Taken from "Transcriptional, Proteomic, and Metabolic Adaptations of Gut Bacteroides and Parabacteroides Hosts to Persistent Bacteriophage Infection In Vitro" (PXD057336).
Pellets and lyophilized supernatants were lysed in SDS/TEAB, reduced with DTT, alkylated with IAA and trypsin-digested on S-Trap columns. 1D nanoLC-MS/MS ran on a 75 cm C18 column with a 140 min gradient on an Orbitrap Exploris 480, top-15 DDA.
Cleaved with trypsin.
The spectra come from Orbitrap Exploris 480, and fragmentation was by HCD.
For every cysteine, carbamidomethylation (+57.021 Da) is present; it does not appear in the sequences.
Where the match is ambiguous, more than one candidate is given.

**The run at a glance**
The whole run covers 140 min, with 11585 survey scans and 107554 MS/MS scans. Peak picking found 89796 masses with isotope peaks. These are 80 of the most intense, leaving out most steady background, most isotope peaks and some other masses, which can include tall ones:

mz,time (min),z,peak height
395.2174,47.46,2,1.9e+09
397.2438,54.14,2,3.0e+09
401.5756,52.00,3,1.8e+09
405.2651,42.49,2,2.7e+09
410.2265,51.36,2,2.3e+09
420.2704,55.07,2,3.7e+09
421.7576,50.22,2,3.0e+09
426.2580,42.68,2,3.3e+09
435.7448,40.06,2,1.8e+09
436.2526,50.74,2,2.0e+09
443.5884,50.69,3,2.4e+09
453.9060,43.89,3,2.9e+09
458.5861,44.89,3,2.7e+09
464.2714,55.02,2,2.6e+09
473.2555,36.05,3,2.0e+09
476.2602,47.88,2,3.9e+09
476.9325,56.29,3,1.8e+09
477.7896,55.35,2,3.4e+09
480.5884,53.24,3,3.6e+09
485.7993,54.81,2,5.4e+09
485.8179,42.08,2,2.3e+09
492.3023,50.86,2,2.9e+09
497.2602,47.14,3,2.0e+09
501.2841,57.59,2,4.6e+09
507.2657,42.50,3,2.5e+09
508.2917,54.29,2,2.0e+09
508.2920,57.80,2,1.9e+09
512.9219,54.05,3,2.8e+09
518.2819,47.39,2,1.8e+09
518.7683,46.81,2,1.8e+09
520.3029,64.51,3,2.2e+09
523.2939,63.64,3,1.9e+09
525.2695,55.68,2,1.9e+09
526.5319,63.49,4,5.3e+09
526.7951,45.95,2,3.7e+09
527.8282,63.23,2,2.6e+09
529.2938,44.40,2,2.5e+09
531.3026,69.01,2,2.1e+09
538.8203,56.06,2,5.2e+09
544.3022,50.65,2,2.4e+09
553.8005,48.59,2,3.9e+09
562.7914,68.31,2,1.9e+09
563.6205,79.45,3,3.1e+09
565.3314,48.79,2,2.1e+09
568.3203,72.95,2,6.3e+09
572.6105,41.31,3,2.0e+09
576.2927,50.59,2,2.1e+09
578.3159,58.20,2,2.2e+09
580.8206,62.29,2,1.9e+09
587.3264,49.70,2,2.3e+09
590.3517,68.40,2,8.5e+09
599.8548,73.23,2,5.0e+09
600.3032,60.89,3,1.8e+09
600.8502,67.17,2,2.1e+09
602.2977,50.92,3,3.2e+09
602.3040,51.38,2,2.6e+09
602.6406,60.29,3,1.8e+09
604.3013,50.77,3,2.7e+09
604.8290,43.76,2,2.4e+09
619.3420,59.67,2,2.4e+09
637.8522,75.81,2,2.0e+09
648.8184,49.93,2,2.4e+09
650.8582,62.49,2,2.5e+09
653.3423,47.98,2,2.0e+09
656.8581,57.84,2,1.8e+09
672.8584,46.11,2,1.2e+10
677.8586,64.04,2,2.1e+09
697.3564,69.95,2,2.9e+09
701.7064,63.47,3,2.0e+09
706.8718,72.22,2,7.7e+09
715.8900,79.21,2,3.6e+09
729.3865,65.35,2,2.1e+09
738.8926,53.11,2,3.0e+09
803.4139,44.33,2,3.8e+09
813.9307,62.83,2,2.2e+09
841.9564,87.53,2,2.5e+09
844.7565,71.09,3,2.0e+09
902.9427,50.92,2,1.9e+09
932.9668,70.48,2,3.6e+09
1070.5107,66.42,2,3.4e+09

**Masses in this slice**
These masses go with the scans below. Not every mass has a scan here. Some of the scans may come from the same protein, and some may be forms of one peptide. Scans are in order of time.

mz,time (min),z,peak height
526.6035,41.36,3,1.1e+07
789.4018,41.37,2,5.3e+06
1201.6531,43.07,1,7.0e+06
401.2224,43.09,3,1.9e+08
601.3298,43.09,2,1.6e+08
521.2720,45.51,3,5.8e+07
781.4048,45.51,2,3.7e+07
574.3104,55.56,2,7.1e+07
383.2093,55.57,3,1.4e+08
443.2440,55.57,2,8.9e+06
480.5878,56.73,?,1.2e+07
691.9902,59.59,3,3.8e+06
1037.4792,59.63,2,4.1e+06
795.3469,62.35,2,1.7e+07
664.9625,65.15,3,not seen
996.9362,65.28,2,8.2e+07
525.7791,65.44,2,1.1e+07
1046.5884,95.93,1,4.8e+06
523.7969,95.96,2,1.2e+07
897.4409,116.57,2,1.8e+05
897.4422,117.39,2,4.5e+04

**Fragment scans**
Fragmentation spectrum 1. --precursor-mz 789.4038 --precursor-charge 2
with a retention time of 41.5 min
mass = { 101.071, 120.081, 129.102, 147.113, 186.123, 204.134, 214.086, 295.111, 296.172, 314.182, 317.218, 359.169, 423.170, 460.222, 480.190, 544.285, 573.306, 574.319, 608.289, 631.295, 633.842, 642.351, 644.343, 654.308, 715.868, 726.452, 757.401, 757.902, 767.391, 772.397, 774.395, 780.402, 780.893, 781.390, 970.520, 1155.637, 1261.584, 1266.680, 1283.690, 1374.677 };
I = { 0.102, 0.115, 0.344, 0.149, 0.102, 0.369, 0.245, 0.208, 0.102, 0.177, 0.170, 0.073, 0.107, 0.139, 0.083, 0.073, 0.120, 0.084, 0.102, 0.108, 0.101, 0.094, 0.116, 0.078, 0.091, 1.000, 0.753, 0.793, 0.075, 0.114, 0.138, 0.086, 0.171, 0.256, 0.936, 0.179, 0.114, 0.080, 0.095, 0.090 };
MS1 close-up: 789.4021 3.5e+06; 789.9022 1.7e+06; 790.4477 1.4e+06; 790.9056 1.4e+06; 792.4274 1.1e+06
Candidate: FM[+15.9949]QGKPVAEQEIGK - high, 99%
Marked peaks:
  147.113 y1
  204.134 y2
  317.218 y3
  574.319 y5
  774.395 y7
  970.520 y9
  1155.637 y11
  1283.690 y12
  642.351 y12++
  715.868 y13++
  295.111 b2
  423.170 b3
  480.190 b4
  608.289 b5
  1261.584 b11
  631.295 b11++
  1374.677 b12
  129.102 y1-H2O
  186.123 y2-H2O
  1266.680 y12-NH3
  633.842 y12-NH3++
  359.169 b3-CH4SO
  544.285 b5-CH4SO
  757.401 precursor-CH4SO++
  780.402 precursor-H2O++
  780.893 precursor-NH3++
  314.182 int QGK
  654.308 int PVAEQE
  101.071 Q immonium
  120.081 F immonium
  757.902 precursor-CH4SO++ M+1
  781.390 precursor-NH3++ M+1

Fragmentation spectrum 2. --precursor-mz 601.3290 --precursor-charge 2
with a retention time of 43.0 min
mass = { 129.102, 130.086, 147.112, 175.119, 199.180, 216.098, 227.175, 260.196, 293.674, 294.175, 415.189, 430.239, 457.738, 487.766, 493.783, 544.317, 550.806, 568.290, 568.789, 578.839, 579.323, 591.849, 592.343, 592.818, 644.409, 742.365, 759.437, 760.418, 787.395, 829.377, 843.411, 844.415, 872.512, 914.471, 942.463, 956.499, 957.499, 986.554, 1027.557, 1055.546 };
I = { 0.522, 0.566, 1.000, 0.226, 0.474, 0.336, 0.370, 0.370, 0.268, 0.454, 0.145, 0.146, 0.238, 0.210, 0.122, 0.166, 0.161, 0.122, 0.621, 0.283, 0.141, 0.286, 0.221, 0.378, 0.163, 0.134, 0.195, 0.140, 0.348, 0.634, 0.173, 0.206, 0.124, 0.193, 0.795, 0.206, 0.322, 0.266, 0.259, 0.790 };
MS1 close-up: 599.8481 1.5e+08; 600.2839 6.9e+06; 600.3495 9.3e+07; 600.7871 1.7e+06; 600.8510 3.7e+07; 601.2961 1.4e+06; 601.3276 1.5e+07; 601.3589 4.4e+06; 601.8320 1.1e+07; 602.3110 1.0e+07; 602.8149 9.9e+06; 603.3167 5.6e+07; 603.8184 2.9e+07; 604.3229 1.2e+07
Candidate: TNNIDRDIIK - high, 99%
Marked peaks:
  147.112 y1
  260.196 y2
  644.409 y5
  759.437 y6
  872.512 y7
  986.554 y8
  493.783 y8++
  550.806 y9++
  216.098 b2
  829.377 b7
  415.189 b7++
  942.463 b8
  1055.546 b9
  129.102 y1-H2O
  130.086 y1-NH3
  914.471 a8
  1027.557 a9
  592.818 precursor-NH3++
  199.180 int II-CO
  227.175 int II

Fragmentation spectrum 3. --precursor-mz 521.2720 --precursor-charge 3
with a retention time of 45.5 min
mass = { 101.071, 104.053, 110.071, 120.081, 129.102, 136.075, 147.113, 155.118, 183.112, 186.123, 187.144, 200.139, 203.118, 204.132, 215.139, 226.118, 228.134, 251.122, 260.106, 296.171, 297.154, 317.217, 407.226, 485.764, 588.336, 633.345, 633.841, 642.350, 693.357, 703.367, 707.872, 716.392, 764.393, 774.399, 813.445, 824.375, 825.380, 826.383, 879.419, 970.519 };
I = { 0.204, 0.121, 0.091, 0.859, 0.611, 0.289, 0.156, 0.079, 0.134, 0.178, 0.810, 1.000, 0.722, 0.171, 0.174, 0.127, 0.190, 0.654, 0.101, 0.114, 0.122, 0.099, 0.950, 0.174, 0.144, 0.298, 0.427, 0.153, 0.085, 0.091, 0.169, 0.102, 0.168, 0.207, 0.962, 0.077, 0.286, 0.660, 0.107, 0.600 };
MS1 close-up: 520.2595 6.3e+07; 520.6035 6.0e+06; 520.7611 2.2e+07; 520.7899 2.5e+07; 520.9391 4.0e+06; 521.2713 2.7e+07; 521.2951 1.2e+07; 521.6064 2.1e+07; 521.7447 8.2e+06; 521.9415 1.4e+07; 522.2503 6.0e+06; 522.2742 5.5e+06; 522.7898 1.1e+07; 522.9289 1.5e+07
Relative to scan 1, this peptide measures about 16.00 Da lighter. Shared peaks include scan 1's y1, y2, y3, y7, y9 and y12++. Shifted by that mass, divided by the ion's charge: scan 1's y13++ to 707.872.
Candidate: FMQGKPVAEQEIGK - high, 99%
Marked peaks:
  147.113 y1
  204.132 y2
  317.217 y3
  703.367 y6
  774.399 y7
  970.519 y9
  485.764 y9++
  642.350 y12++
  707.872 y13++
  129.102 y1-H2O
  186.123 y2-H2O
  633.345 y12-H2O++
  633.841 y12-NH3++
  251.122 a2
  101.071 Q immonium
  104.053 M immonium
  120.081 F immonium

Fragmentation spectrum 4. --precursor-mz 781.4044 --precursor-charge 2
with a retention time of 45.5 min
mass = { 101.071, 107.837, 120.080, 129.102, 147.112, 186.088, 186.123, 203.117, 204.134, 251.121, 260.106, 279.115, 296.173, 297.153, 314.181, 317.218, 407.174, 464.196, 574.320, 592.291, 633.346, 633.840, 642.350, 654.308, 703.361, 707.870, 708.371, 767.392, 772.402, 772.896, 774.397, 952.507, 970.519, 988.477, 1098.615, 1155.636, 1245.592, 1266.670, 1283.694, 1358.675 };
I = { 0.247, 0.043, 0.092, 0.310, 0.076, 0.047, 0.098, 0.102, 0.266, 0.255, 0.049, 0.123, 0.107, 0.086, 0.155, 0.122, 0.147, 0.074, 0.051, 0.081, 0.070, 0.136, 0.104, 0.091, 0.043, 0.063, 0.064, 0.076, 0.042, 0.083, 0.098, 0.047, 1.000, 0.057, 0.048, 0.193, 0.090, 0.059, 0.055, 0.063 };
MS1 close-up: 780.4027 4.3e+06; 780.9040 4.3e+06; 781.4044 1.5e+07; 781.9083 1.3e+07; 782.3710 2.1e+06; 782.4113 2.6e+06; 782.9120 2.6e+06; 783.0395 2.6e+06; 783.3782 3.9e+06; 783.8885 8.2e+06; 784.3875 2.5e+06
The same neutral mass as scan 3, at another charge and at about the same time. Shared peaks include scan 3's y1, y2, y3, y6, y7, y9, y12++ and y13++.
Candidate: FMQGKPVAEQEIGK - high, 99%
Marked peaks:
  147.112 y1
  204.134 y2
  317.218 y3
  574.320 y5
  703.361 y6
  774.397 y7
  970.519 y9
  1098.615 y10
  1155.636 y11
  1283.694 y12
  642.350 y12++
  707.870 y13++
  279.115 b2
  407.174 b3
  464.196 b4
  592.291 b5
  1245.592 b11
  1358.675 b12
  129.102 y1-H2O
  186.123 y2-H2O
  952.507 y9-H2O
  1266.670 y12-NH3
  633.346 y12-H2O++
  633.840 y12-NH3++
  251.121 a2
  772.402 precursor-H2O++
  772.896 precursor-NH3++
  186.088 int QG
  260.106 int MQ
  314.181 int QGK
  654.308 int PVAEQE
  101.071 Q immonium
  120.080 F immonium
  708.371 y13++ M+1

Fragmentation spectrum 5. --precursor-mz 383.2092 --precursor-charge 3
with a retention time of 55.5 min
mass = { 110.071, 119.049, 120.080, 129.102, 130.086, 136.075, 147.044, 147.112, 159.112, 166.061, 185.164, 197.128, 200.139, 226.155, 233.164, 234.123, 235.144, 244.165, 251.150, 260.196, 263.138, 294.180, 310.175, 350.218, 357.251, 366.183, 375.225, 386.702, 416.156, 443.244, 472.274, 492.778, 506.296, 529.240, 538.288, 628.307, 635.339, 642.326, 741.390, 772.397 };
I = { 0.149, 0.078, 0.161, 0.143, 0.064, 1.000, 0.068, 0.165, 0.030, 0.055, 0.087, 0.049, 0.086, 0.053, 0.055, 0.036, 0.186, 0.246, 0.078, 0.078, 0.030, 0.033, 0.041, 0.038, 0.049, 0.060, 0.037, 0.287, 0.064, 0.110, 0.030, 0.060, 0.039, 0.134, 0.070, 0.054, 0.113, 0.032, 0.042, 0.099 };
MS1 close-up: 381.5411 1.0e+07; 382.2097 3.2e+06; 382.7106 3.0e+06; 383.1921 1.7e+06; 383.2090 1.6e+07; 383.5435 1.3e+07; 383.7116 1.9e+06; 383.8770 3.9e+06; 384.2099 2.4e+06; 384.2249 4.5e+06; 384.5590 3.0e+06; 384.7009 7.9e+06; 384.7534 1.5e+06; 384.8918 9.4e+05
Candidate: YVIHYDIPK - high, 99%
Marked peaks:
  147.112 y1
  244.165 y2
  357.251 y3
  472.274 y4
  635.339 y5
  772.397 y6
  386.702 y6++
  443.244 y7++
  492.778 y8++
  263.138 b2
  129.102 y1-H2O
  130.086 y1-NH3
  226.155 y2-H2O
  235.144 a2
  251.150 int IH
  350.218 int VIH
  416.156 int HYD
  529.240 int IHYD
  110.071 H immonium
  136.075 Y immonium

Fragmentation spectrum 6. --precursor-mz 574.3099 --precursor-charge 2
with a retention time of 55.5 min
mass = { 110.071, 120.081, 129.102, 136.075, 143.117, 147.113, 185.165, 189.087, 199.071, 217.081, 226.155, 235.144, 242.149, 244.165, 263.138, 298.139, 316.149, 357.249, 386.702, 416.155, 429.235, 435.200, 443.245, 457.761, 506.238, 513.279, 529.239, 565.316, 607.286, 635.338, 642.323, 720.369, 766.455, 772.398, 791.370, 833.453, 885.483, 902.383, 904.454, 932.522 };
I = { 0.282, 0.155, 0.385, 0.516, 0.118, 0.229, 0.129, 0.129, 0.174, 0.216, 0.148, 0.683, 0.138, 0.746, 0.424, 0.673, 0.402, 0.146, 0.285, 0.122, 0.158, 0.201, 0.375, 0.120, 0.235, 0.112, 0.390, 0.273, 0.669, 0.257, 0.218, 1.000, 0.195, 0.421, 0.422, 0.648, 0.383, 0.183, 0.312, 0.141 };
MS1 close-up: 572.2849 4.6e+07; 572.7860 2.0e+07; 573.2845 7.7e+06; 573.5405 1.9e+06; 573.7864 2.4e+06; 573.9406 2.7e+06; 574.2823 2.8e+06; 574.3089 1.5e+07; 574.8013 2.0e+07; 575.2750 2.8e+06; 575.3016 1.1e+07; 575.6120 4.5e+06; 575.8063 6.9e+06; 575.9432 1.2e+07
Same neutral mass as scan 5, at another charge and at about the same time. Shared peaks include scan 5's b2, y1, y2, y3, y5, y6, y6++ and y7++.
Candidate: YVIHYDIPK - high, 99%
Marked peaks:
  147.113 y1
  244.165 y2
  357.249 y3
  635.338 y5
  772.398 y6
  386.702 y6++
  885.483 y7
  443.245 y7++
  263.138 b2
  513.279 b4
  791.370 b6
  904.454 b7
  129.102 y1-H2O
  226.155 y2-H2O
  235.144 a2
  416.155 int HYD
  529.239 int IHYD
  110.071 H immonium
  136.075 Y immonium
Probable co-eluting peptide: DTVILTAGCAK (2+, m/z 574.80): b2 217.081, b3 316.149, b4 429.235, y4 435.200, y5 506.238, y6 607.286, y7 720.369, y8 833.453, y9 932.522

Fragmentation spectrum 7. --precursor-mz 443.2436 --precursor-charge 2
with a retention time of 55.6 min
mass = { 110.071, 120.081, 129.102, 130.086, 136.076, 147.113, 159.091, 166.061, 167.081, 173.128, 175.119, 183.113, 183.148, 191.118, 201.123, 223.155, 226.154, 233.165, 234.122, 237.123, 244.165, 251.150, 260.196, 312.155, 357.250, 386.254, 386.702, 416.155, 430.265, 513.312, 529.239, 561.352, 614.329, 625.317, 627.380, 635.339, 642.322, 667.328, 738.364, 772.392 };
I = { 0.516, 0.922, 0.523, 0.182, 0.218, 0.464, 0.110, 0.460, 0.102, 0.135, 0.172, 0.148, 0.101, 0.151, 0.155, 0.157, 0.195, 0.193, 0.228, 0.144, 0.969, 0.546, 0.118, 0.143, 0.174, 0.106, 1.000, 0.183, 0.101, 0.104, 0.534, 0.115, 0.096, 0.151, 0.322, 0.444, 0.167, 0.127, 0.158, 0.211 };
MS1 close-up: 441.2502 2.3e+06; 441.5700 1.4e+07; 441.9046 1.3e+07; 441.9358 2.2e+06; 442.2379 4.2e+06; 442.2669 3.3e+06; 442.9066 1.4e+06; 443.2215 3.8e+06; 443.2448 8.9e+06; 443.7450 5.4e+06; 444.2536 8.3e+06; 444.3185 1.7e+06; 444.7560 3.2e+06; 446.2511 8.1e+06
Relative to scan 6, the neutral mass is about 262.13 Da lighter. The two peak together, so the shorter may have broken off the longer in the ion source. Shared peaks include scan 6's y1, y2, y3, y5, y6 and y6++. Shifted by that mass: scan 6's b4 to 251.150 (b2 here), b6 to 529.239 (b4 here), b7 to 642.322 (b5 here).
Candidate: IHYDIPK - high, 99%
Marked peaks:
  147.113 y1
  244.165 y2
  357.250 y3
  635.339 y5
  772.392 y6
  386.702 y6++
  251.150 b2
  529.239 b4
  642.322 b5
  129.102 y1-H2O
  130.086 y1-NH3
  226.154 y2-H2O
  223.155 a2
  614.329 a5
  416.155 int HYD
  110.071 H immonium
  136.076 Y immonium

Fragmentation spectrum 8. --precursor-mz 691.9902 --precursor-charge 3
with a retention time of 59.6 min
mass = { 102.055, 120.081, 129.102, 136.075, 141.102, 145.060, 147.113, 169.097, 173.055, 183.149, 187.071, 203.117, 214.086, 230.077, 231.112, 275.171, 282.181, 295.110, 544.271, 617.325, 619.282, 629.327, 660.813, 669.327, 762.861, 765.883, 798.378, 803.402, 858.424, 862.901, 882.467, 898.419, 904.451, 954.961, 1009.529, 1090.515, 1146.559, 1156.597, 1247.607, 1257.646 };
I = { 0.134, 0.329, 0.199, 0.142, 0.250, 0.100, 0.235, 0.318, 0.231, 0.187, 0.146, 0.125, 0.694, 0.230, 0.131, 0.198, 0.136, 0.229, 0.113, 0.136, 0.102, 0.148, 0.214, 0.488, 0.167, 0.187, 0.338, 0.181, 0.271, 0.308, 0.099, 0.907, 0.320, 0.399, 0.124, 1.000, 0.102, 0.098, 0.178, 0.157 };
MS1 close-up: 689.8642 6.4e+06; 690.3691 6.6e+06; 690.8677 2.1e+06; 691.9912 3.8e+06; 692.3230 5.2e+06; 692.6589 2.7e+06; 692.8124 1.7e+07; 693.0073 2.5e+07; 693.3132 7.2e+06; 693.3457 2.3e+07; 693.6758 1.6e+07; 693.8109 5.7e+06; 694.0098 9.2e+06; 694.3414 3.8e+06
Candidate: DGGEGQCLTFYTNKDLQK - low, 50%; or DGGEGQCITFYTNKDLQK - low, 50%
The sequence fits with Ile and with Leu.
Marked peaks under the best match:
  147.113 y1
  275.171 y2
  1009.529 y8
  1156.597 y9
  1257.646 y10
  629.327 y10++
  765.883 y12++
  858.424 y14++
  173.055 b2
  230.077 b3
  129.102 y1-H2O
  145.060 a2
  102.055 E immonium
  120.081 F immonium
  136.075 Y immonium
Probable co-eluting peptide: FM[+15.9949]GETWDQVQK (2+, m/z 692.81): b2 295.110, y5 617.325, y6 803.402, y7 904.451, y9 1090.515

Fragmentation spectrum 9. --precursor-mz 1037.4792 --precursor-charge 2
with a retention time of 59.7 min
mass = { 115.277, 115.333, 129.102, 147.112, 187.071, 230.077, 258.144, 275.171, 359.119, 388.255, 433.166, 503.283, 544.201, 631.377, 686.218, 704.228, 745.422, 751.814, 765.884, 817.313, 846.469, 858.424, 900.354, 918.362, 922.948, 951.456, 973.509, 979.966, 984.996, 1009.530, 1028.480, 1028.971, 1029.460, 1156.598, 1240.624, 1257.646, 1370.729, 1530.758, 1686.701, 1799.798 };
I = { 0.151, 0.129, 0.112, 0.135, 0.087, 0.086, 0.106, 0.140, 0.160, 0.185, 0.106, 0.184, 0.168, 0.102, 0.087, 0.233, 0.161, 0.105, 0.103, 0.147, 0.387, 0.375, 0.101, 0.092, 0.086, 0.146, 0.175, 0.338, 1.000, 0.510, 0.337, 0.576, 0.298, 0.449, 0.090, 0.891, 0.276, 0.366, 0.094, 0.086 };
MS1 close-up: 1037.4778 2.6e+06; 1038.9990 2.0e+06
Candidate: DGGEGQCLTFYTNKDLQK - low, 50%; or DGGEGQCITFYTNKDLQK - low, 50%
The sequence fits with Ile and with Leu.
Marked peaks under the best match:
  147.112 y1
  275.171 y2
  388.255 y3
  503.283 y4
  631.377 y5
  745.422 y6
  846.469 y7
  1009.530 y8
  1156.598 y9
  1257.646 y10
  1370.729 y11
  1530.758 y12
  765.884 y12++
  858.424 y14++
  922.948 y15++
  951.456 y16++
  979.966 y17++
  230.077 b3
  359.119 b4
  544.201 b6
  704.228 b7
  817.313 b8
  918.362 b9
  1686.701 b15
  1799.798 b16
  129.102 y1-H2O
  258.144 y2-NH3
  1240.624 y10-NH3
  686.218 b7-H2O
  900.354 b9-H2O
  1028.480 precursor-H2O++
  1028.971 precursor-NH3++
  187.071 int GE

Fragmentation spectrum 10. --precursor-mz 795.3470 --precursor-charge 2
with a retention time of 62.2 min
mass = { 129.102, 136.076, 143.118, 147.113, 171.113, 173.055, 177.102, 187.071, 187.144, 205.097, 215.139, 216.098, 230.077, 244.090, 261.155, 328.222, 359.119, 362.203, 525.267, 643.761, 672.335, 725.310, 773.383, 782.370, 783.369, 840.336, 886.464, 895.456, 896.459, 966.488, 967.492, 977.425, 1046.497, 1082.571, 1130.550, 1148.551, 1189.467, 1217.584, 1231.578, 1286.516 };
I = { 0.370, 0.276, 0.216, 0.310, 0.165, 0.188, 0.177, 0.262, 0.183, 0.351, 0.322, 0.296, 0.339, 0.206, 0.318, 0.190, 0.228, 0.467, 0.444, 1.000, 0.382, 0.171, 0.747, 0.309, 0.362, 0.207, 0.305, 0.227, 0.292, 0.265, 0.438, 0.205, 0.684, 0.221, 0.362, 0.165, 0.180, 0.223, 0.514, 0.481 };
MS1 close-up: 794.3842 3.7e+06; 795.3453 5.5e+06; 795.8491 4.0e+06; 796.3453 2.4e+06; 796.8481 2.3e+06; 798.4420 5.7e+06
Candidate: DGGEGQCLTFYTNK - low, 50%; or DGGEGQCITFYTNK - low, 50%
The sequence fits with Ile and with Leu.
Marked peaks under the best match:
  147.113 y1
  261.155 y2
  362.203 y3
  525.267 y4
  672.335 y5
  773.383 y6
  886.464 y7
  1046.497 y8
  1231.578 y10
  173.055 b2
  230.077 b3
  359.119 b4
  129.102 y1-H2O
  244.090 int GGE
  136.076 Y immonium

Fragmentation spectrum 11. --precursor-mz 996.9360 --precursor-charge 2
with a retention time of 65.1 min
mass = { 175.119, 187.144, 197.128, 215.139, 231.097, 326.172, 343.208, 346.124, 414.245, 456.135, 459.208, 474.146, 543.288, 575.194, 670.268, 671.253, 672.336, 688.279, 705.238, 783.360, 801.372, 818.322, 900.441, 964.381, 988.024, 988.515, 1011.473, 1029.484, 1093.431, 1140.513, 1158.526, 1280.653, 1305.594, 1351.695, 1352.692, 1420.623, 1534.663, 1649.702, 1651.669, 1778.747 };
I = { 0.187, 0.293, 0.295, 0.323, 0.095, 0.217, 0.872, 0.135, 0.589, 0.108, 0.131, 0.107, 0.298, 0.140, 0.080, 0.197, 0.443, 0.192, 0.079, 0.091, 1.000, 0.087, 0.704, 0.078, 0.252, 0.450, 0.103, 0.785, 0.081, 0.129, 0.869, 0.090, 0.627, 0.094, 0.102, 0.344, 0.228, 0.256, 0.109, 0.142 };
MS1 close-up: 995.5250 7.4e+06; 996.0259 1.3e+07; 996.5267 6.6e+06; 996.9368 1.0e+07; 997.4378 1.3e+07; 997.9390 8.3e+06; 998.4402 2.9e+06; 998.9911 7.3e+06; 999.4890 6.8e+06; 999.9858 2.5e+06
Candidate: ITEDNDFEEVEEEAPAR - high, 99%
Marked peaks:
  175.119 y1
  343.208 y3
  414.245 y4
  543.288 y5
  672.336 y6
  801.372 y7
  900.441 y8
  1029.484 y9
  1158.526 y10
  1305.594 y11
  1420.623 y12
  1534.663 y13
  1649.702 y14
  1778.747 y15
  215.139 b2
  459.208 b4
  688.279 b6
  964.381 b8
  1093.431 b9
  783.360 y7-H2O
  1011.473 y9-H2O
  1140.513 y10-H2O
  197.128 b2-H2O
  326.172 b3-H2O
  670.268 b6-H2O
  671.253 b6-NH3
  818.322 b7-NH3
  187.144 a2
  231.097 int TE
  346.124 int TED
  474.146 int EDND

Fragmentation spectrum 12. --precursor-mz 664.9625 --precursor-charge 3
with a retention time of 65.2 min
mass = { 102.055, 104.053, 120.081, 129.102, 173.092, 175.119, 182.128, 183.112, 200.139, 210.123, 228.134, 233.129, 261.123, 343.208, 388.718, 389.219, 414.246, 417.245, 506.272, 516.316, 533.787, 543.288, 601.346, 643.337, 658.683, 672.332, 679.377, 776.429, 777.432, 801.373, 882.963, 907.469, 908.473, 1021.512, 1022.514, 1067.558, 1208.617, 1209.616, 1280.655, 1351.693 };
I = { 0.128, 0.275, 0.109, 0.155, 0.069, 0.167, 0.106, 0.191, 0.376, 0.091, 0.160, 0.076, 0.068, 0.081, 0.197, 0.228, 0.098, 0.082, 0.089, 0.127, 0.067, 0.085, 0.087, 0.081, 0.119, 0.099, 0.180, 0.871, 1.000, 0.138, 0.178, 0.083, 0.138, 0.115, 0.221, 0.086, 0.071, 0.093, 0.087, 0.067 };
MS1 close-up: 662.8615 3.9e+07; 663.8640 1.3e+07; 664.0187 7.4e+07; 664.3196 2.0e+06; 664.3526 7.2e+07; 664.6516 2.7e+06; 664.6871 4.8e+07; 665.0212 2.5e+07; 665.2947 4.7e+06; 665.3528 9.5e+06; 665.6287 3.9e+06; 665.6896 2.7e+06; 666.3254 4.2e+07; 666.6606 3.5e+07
Same neutral mass as scan 11, in a different charge state and at about the same time. Shared peaks include that scan's y1, y3, y4, y5, y6 and y7.
Candidate: ITEDNDFEEVEEEAPAR - fairly high, 90%
Marked peaks:
  175.119 y1
  343.208 y3
  414.246 y4
  543.288 y5
  672.332 y6
  801.373 y7
  102.055 E immonium
  120.081 F immonium

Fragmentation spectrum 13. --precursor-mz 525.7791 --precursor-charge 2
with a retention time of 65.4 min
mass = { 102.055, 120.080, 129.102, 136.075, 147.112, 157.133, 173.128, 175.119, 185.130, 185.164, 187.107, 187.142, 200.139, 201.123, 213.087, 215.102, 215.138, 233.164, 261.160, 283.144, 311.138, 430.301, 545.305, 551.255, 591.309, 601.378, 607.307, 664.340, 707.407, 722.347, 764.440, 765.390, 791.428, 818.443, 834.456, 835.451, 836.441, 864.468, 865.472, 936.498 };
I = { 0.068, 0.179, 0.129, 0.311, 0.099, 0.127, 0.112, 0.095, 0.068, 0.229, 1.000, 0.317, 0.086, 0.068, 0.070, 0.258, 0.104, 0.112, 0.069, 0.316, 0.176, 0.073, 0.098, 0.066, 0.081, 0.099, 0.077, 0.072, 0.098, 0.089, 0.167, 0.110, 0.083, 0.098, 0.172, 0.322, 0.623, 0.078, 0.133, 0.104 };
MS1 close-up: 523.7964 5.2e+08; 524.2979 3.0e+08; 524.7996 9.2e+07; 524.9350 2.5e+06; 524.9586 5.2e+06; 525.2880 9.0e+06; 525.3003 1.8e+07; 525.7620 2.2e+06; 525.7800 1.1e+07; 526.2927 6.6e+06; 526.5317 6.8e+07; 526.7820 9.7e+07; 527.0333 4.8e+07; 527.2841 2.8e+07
Candidate: DVENYGLLK - high, 98%
Marked peaks:
  147.112 y1
  430.301 y4
  707.407 y6
  836.441 y7
  215.102 b2
  129.102 y1-H2O
  818.443 y7-H2O
  187.107 a2
  102.055 E immonium
  136.075 Y immonium

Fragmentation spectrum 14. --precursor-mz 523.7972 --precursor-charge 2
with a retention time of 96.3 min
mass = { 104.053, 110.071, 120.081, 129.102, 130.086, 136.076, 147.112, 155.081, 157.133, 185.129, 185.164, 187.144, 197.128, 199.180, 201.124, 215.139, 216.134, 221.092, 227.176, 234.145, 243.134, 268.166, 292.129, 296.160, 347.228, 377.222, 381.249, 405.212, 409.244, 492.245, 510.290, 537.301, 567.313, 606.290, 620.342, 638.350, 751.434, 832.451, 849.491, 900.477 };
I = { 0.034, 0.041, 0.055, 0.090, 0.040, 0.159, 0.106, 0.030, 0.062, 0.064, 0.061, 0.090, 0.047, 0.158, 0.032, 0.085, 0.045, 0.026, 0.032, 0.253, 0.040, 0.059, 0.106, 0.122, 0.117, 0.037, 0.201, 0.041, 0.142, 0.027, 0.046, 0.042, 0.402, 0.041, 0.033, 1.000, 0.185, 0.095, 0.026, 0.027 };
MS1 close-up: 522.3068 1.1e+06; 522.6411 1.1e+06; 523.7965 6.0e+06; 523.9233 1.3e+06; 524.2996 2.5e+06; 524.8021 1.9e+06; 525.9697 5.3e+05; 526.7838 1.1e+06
Candidate: [-17.0265]-QALIAGYLSK - high, 99%
Marked peaks:
  147.112 y1
  234.145 y2
  347.228 y3
  510.290 y4
  567.313 y5
  638.350 y6
  751.434 y7
  296.160 b3
  409.244 b4
  537.301 b6
  900.477 b9
  129.102 y1-H2O
  130.086 y1-NH3
  216.134 y2-H2O
  620.342 y6-H2O
  155.081 a2
  268.166 a3
  381.249 a4
  157.133 int AL-CO
  185.129 int AL
  199.180 int LI-CO
  201.124 int LS
  221.092 int GY
  227.176 int LI
  292.129 int AGY
  405.212 int IAGY
  136.076 Y immonium

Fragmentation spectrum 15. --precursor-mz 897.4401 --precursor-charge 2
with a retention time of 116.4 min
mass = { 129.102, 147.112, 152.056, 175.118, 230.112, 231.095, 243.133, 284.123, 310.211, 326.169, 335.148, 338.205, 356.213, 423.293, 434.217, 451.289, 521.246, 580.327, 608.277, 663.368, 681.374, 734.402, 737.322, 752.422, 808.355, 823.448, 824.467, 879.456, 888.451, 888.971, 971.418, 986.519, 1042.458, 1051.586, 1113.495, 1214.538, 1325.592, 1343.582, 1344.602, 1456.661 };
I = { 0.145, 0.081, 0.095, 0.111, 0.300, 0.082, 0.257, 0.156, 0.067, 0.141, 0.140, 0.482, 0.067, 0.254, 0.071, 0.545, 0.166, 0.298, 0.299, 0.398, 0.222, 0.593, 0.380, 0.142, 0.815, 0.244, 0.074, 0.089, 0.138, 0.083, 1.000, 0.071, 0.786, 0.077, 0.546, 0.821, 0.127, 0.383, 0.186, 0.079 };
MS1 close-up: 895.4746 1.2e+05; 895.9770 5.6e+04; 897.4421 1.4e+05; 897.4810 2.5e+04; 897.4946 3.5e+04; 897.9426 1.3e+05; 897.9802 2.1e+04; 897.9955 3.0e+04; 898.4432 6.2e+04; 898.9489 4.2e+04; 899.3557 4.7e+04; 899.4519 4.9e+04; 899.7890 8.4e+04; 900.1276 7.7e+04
Candidate: [-17.0265]-QLLLETAAYAESSVCR - high, 99%
Marked peaks:
  175.118 y1
  335.148 y2
  434.217 y3
  521.246 y4
  608.277 y5
  737.322 y6
  808.355 y7
  971.418 y8
  1042.458 y9
  1113.495 y10
  1214.538 y11
  1343.582 y12
  1456.661 y13
  338.205 b3
  451.289 b4
  580.327 b5
  681.374 b6
  752.422 b7
  823.448 b8
  986.519 b9
  663.368 b6-H2O
  734.402 b7-H2O
  310.211 a3
  423.293 a4
  231.095 int ET
  243.133 int LE
  356.213 int LLE

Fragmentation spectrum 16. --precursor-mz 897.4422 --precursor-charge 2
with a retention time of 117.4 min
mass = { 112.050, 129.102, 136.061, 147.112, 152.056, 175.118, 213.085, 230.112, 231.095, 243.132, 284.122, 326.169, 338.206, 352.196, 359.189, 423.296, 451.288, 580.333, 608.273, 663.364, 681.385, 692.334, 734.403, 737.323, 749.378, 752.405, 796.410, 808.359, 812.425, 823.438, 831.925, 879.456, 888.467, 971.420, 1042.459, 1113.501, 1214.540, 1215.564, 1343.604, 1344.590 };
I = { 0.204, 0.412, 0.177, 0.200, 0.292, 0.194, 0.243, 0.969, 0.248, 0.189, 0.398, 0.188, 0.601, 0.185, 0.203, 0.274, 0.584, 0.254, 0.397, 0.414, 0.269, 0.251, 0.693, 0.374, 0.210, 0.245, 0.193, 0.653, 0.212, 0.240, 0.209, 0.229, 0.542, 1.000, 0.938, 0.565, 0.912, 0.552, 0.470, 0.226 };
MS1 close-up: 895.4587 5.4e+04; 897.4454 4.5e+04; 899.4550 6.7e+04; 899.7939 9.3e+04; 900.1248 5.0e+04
The same precursor as scan 15. The peaks in common include that scan's y5, y6, y7, y8, y9, y10, y11 and y12.
Candidate: [-17.0265]-QLLLETAAYAESSVCR - high, 99%
Marked peaks:
  175.118 y1
  608.273 y5
  737.323 y6
  808.359 y7
  971.420 y8
  1042.459 y9
  1113.501 y10
  1214.540 y11
  1343.604 y12
  338.206 b3
  451.288 b4
  580.333 b5
  681.385 b6
  752.405 b7
  663.364 b6-H2O
  734.403 b7-H2O
  423.296 a4
  213.085 int ET-H2O
  231.095 int ET
  243.132 int LE

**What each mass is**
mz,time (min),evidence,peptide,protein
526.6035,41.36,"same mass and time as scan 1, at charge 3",FM[+15.9949]QGKPVAEQEIGK,recQ
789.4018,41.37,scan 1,FM[+15.9949]QGKPVAEQEIGK,recQ
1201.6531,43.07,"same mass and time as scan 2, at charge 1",TNNIDRDIIK,recQ
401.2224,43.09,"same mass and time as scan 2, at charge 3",TNNIDRDIIK,recQ
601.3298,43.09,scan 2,TNNIDRDIIK,recQ
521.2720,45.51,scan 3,FMQGKPVAEQEIGK,recQ
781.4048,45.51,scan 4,FMQGKPVAEQEIGK,recQ
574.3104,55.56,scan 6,YVIHYDIPK,recQ
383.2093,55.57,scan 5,YVIHYDIPK,recQ
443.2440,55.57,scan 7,IHYDIPK,recQ
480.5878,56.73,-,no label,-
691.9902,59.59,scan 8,DGGEGQCLTFYTNKDLQK (I or L uncertain),recQ
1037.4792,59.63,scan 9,DGGEGQCLTFYTNKDLQK (I or L uncertain),recQ
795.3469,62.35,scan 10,DGGEGQCLTFYTNK (I or L uncertain),recQ
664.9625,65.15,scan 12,ITEDNDFEEVEEEAPAR,recQ
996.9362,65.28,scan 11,ITEDNDFEEVEEEAPAR,recQ
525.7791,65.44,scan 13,DVENYGLLK,recQ
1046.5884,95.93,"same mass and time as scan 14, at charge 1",[-17.0265]-QALIAGYLSK,recQ
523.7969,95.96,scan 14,[-17.0265]-QALIAGYLSK,recQ
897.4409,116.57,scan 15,[-17.0265]-QLLLETAAYAESSVCR,recQ
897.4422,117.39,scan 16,[-17.0265]-QLLLETAAYAESSVCR,recQ

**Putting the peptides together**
- Scans 1, 2, 3, 4, 5, 6, 7, 8, 9, 10, 11, 12, 13, 14, 15 and 16: 10 peptides of DNA helicase RecQ (recQ, A0A414L2N4, Bacteroides intestinalis). These scans cover residues 219-228, 306-314, 329-346, 350-379, 474-492 and 509-525 of its 727 residues.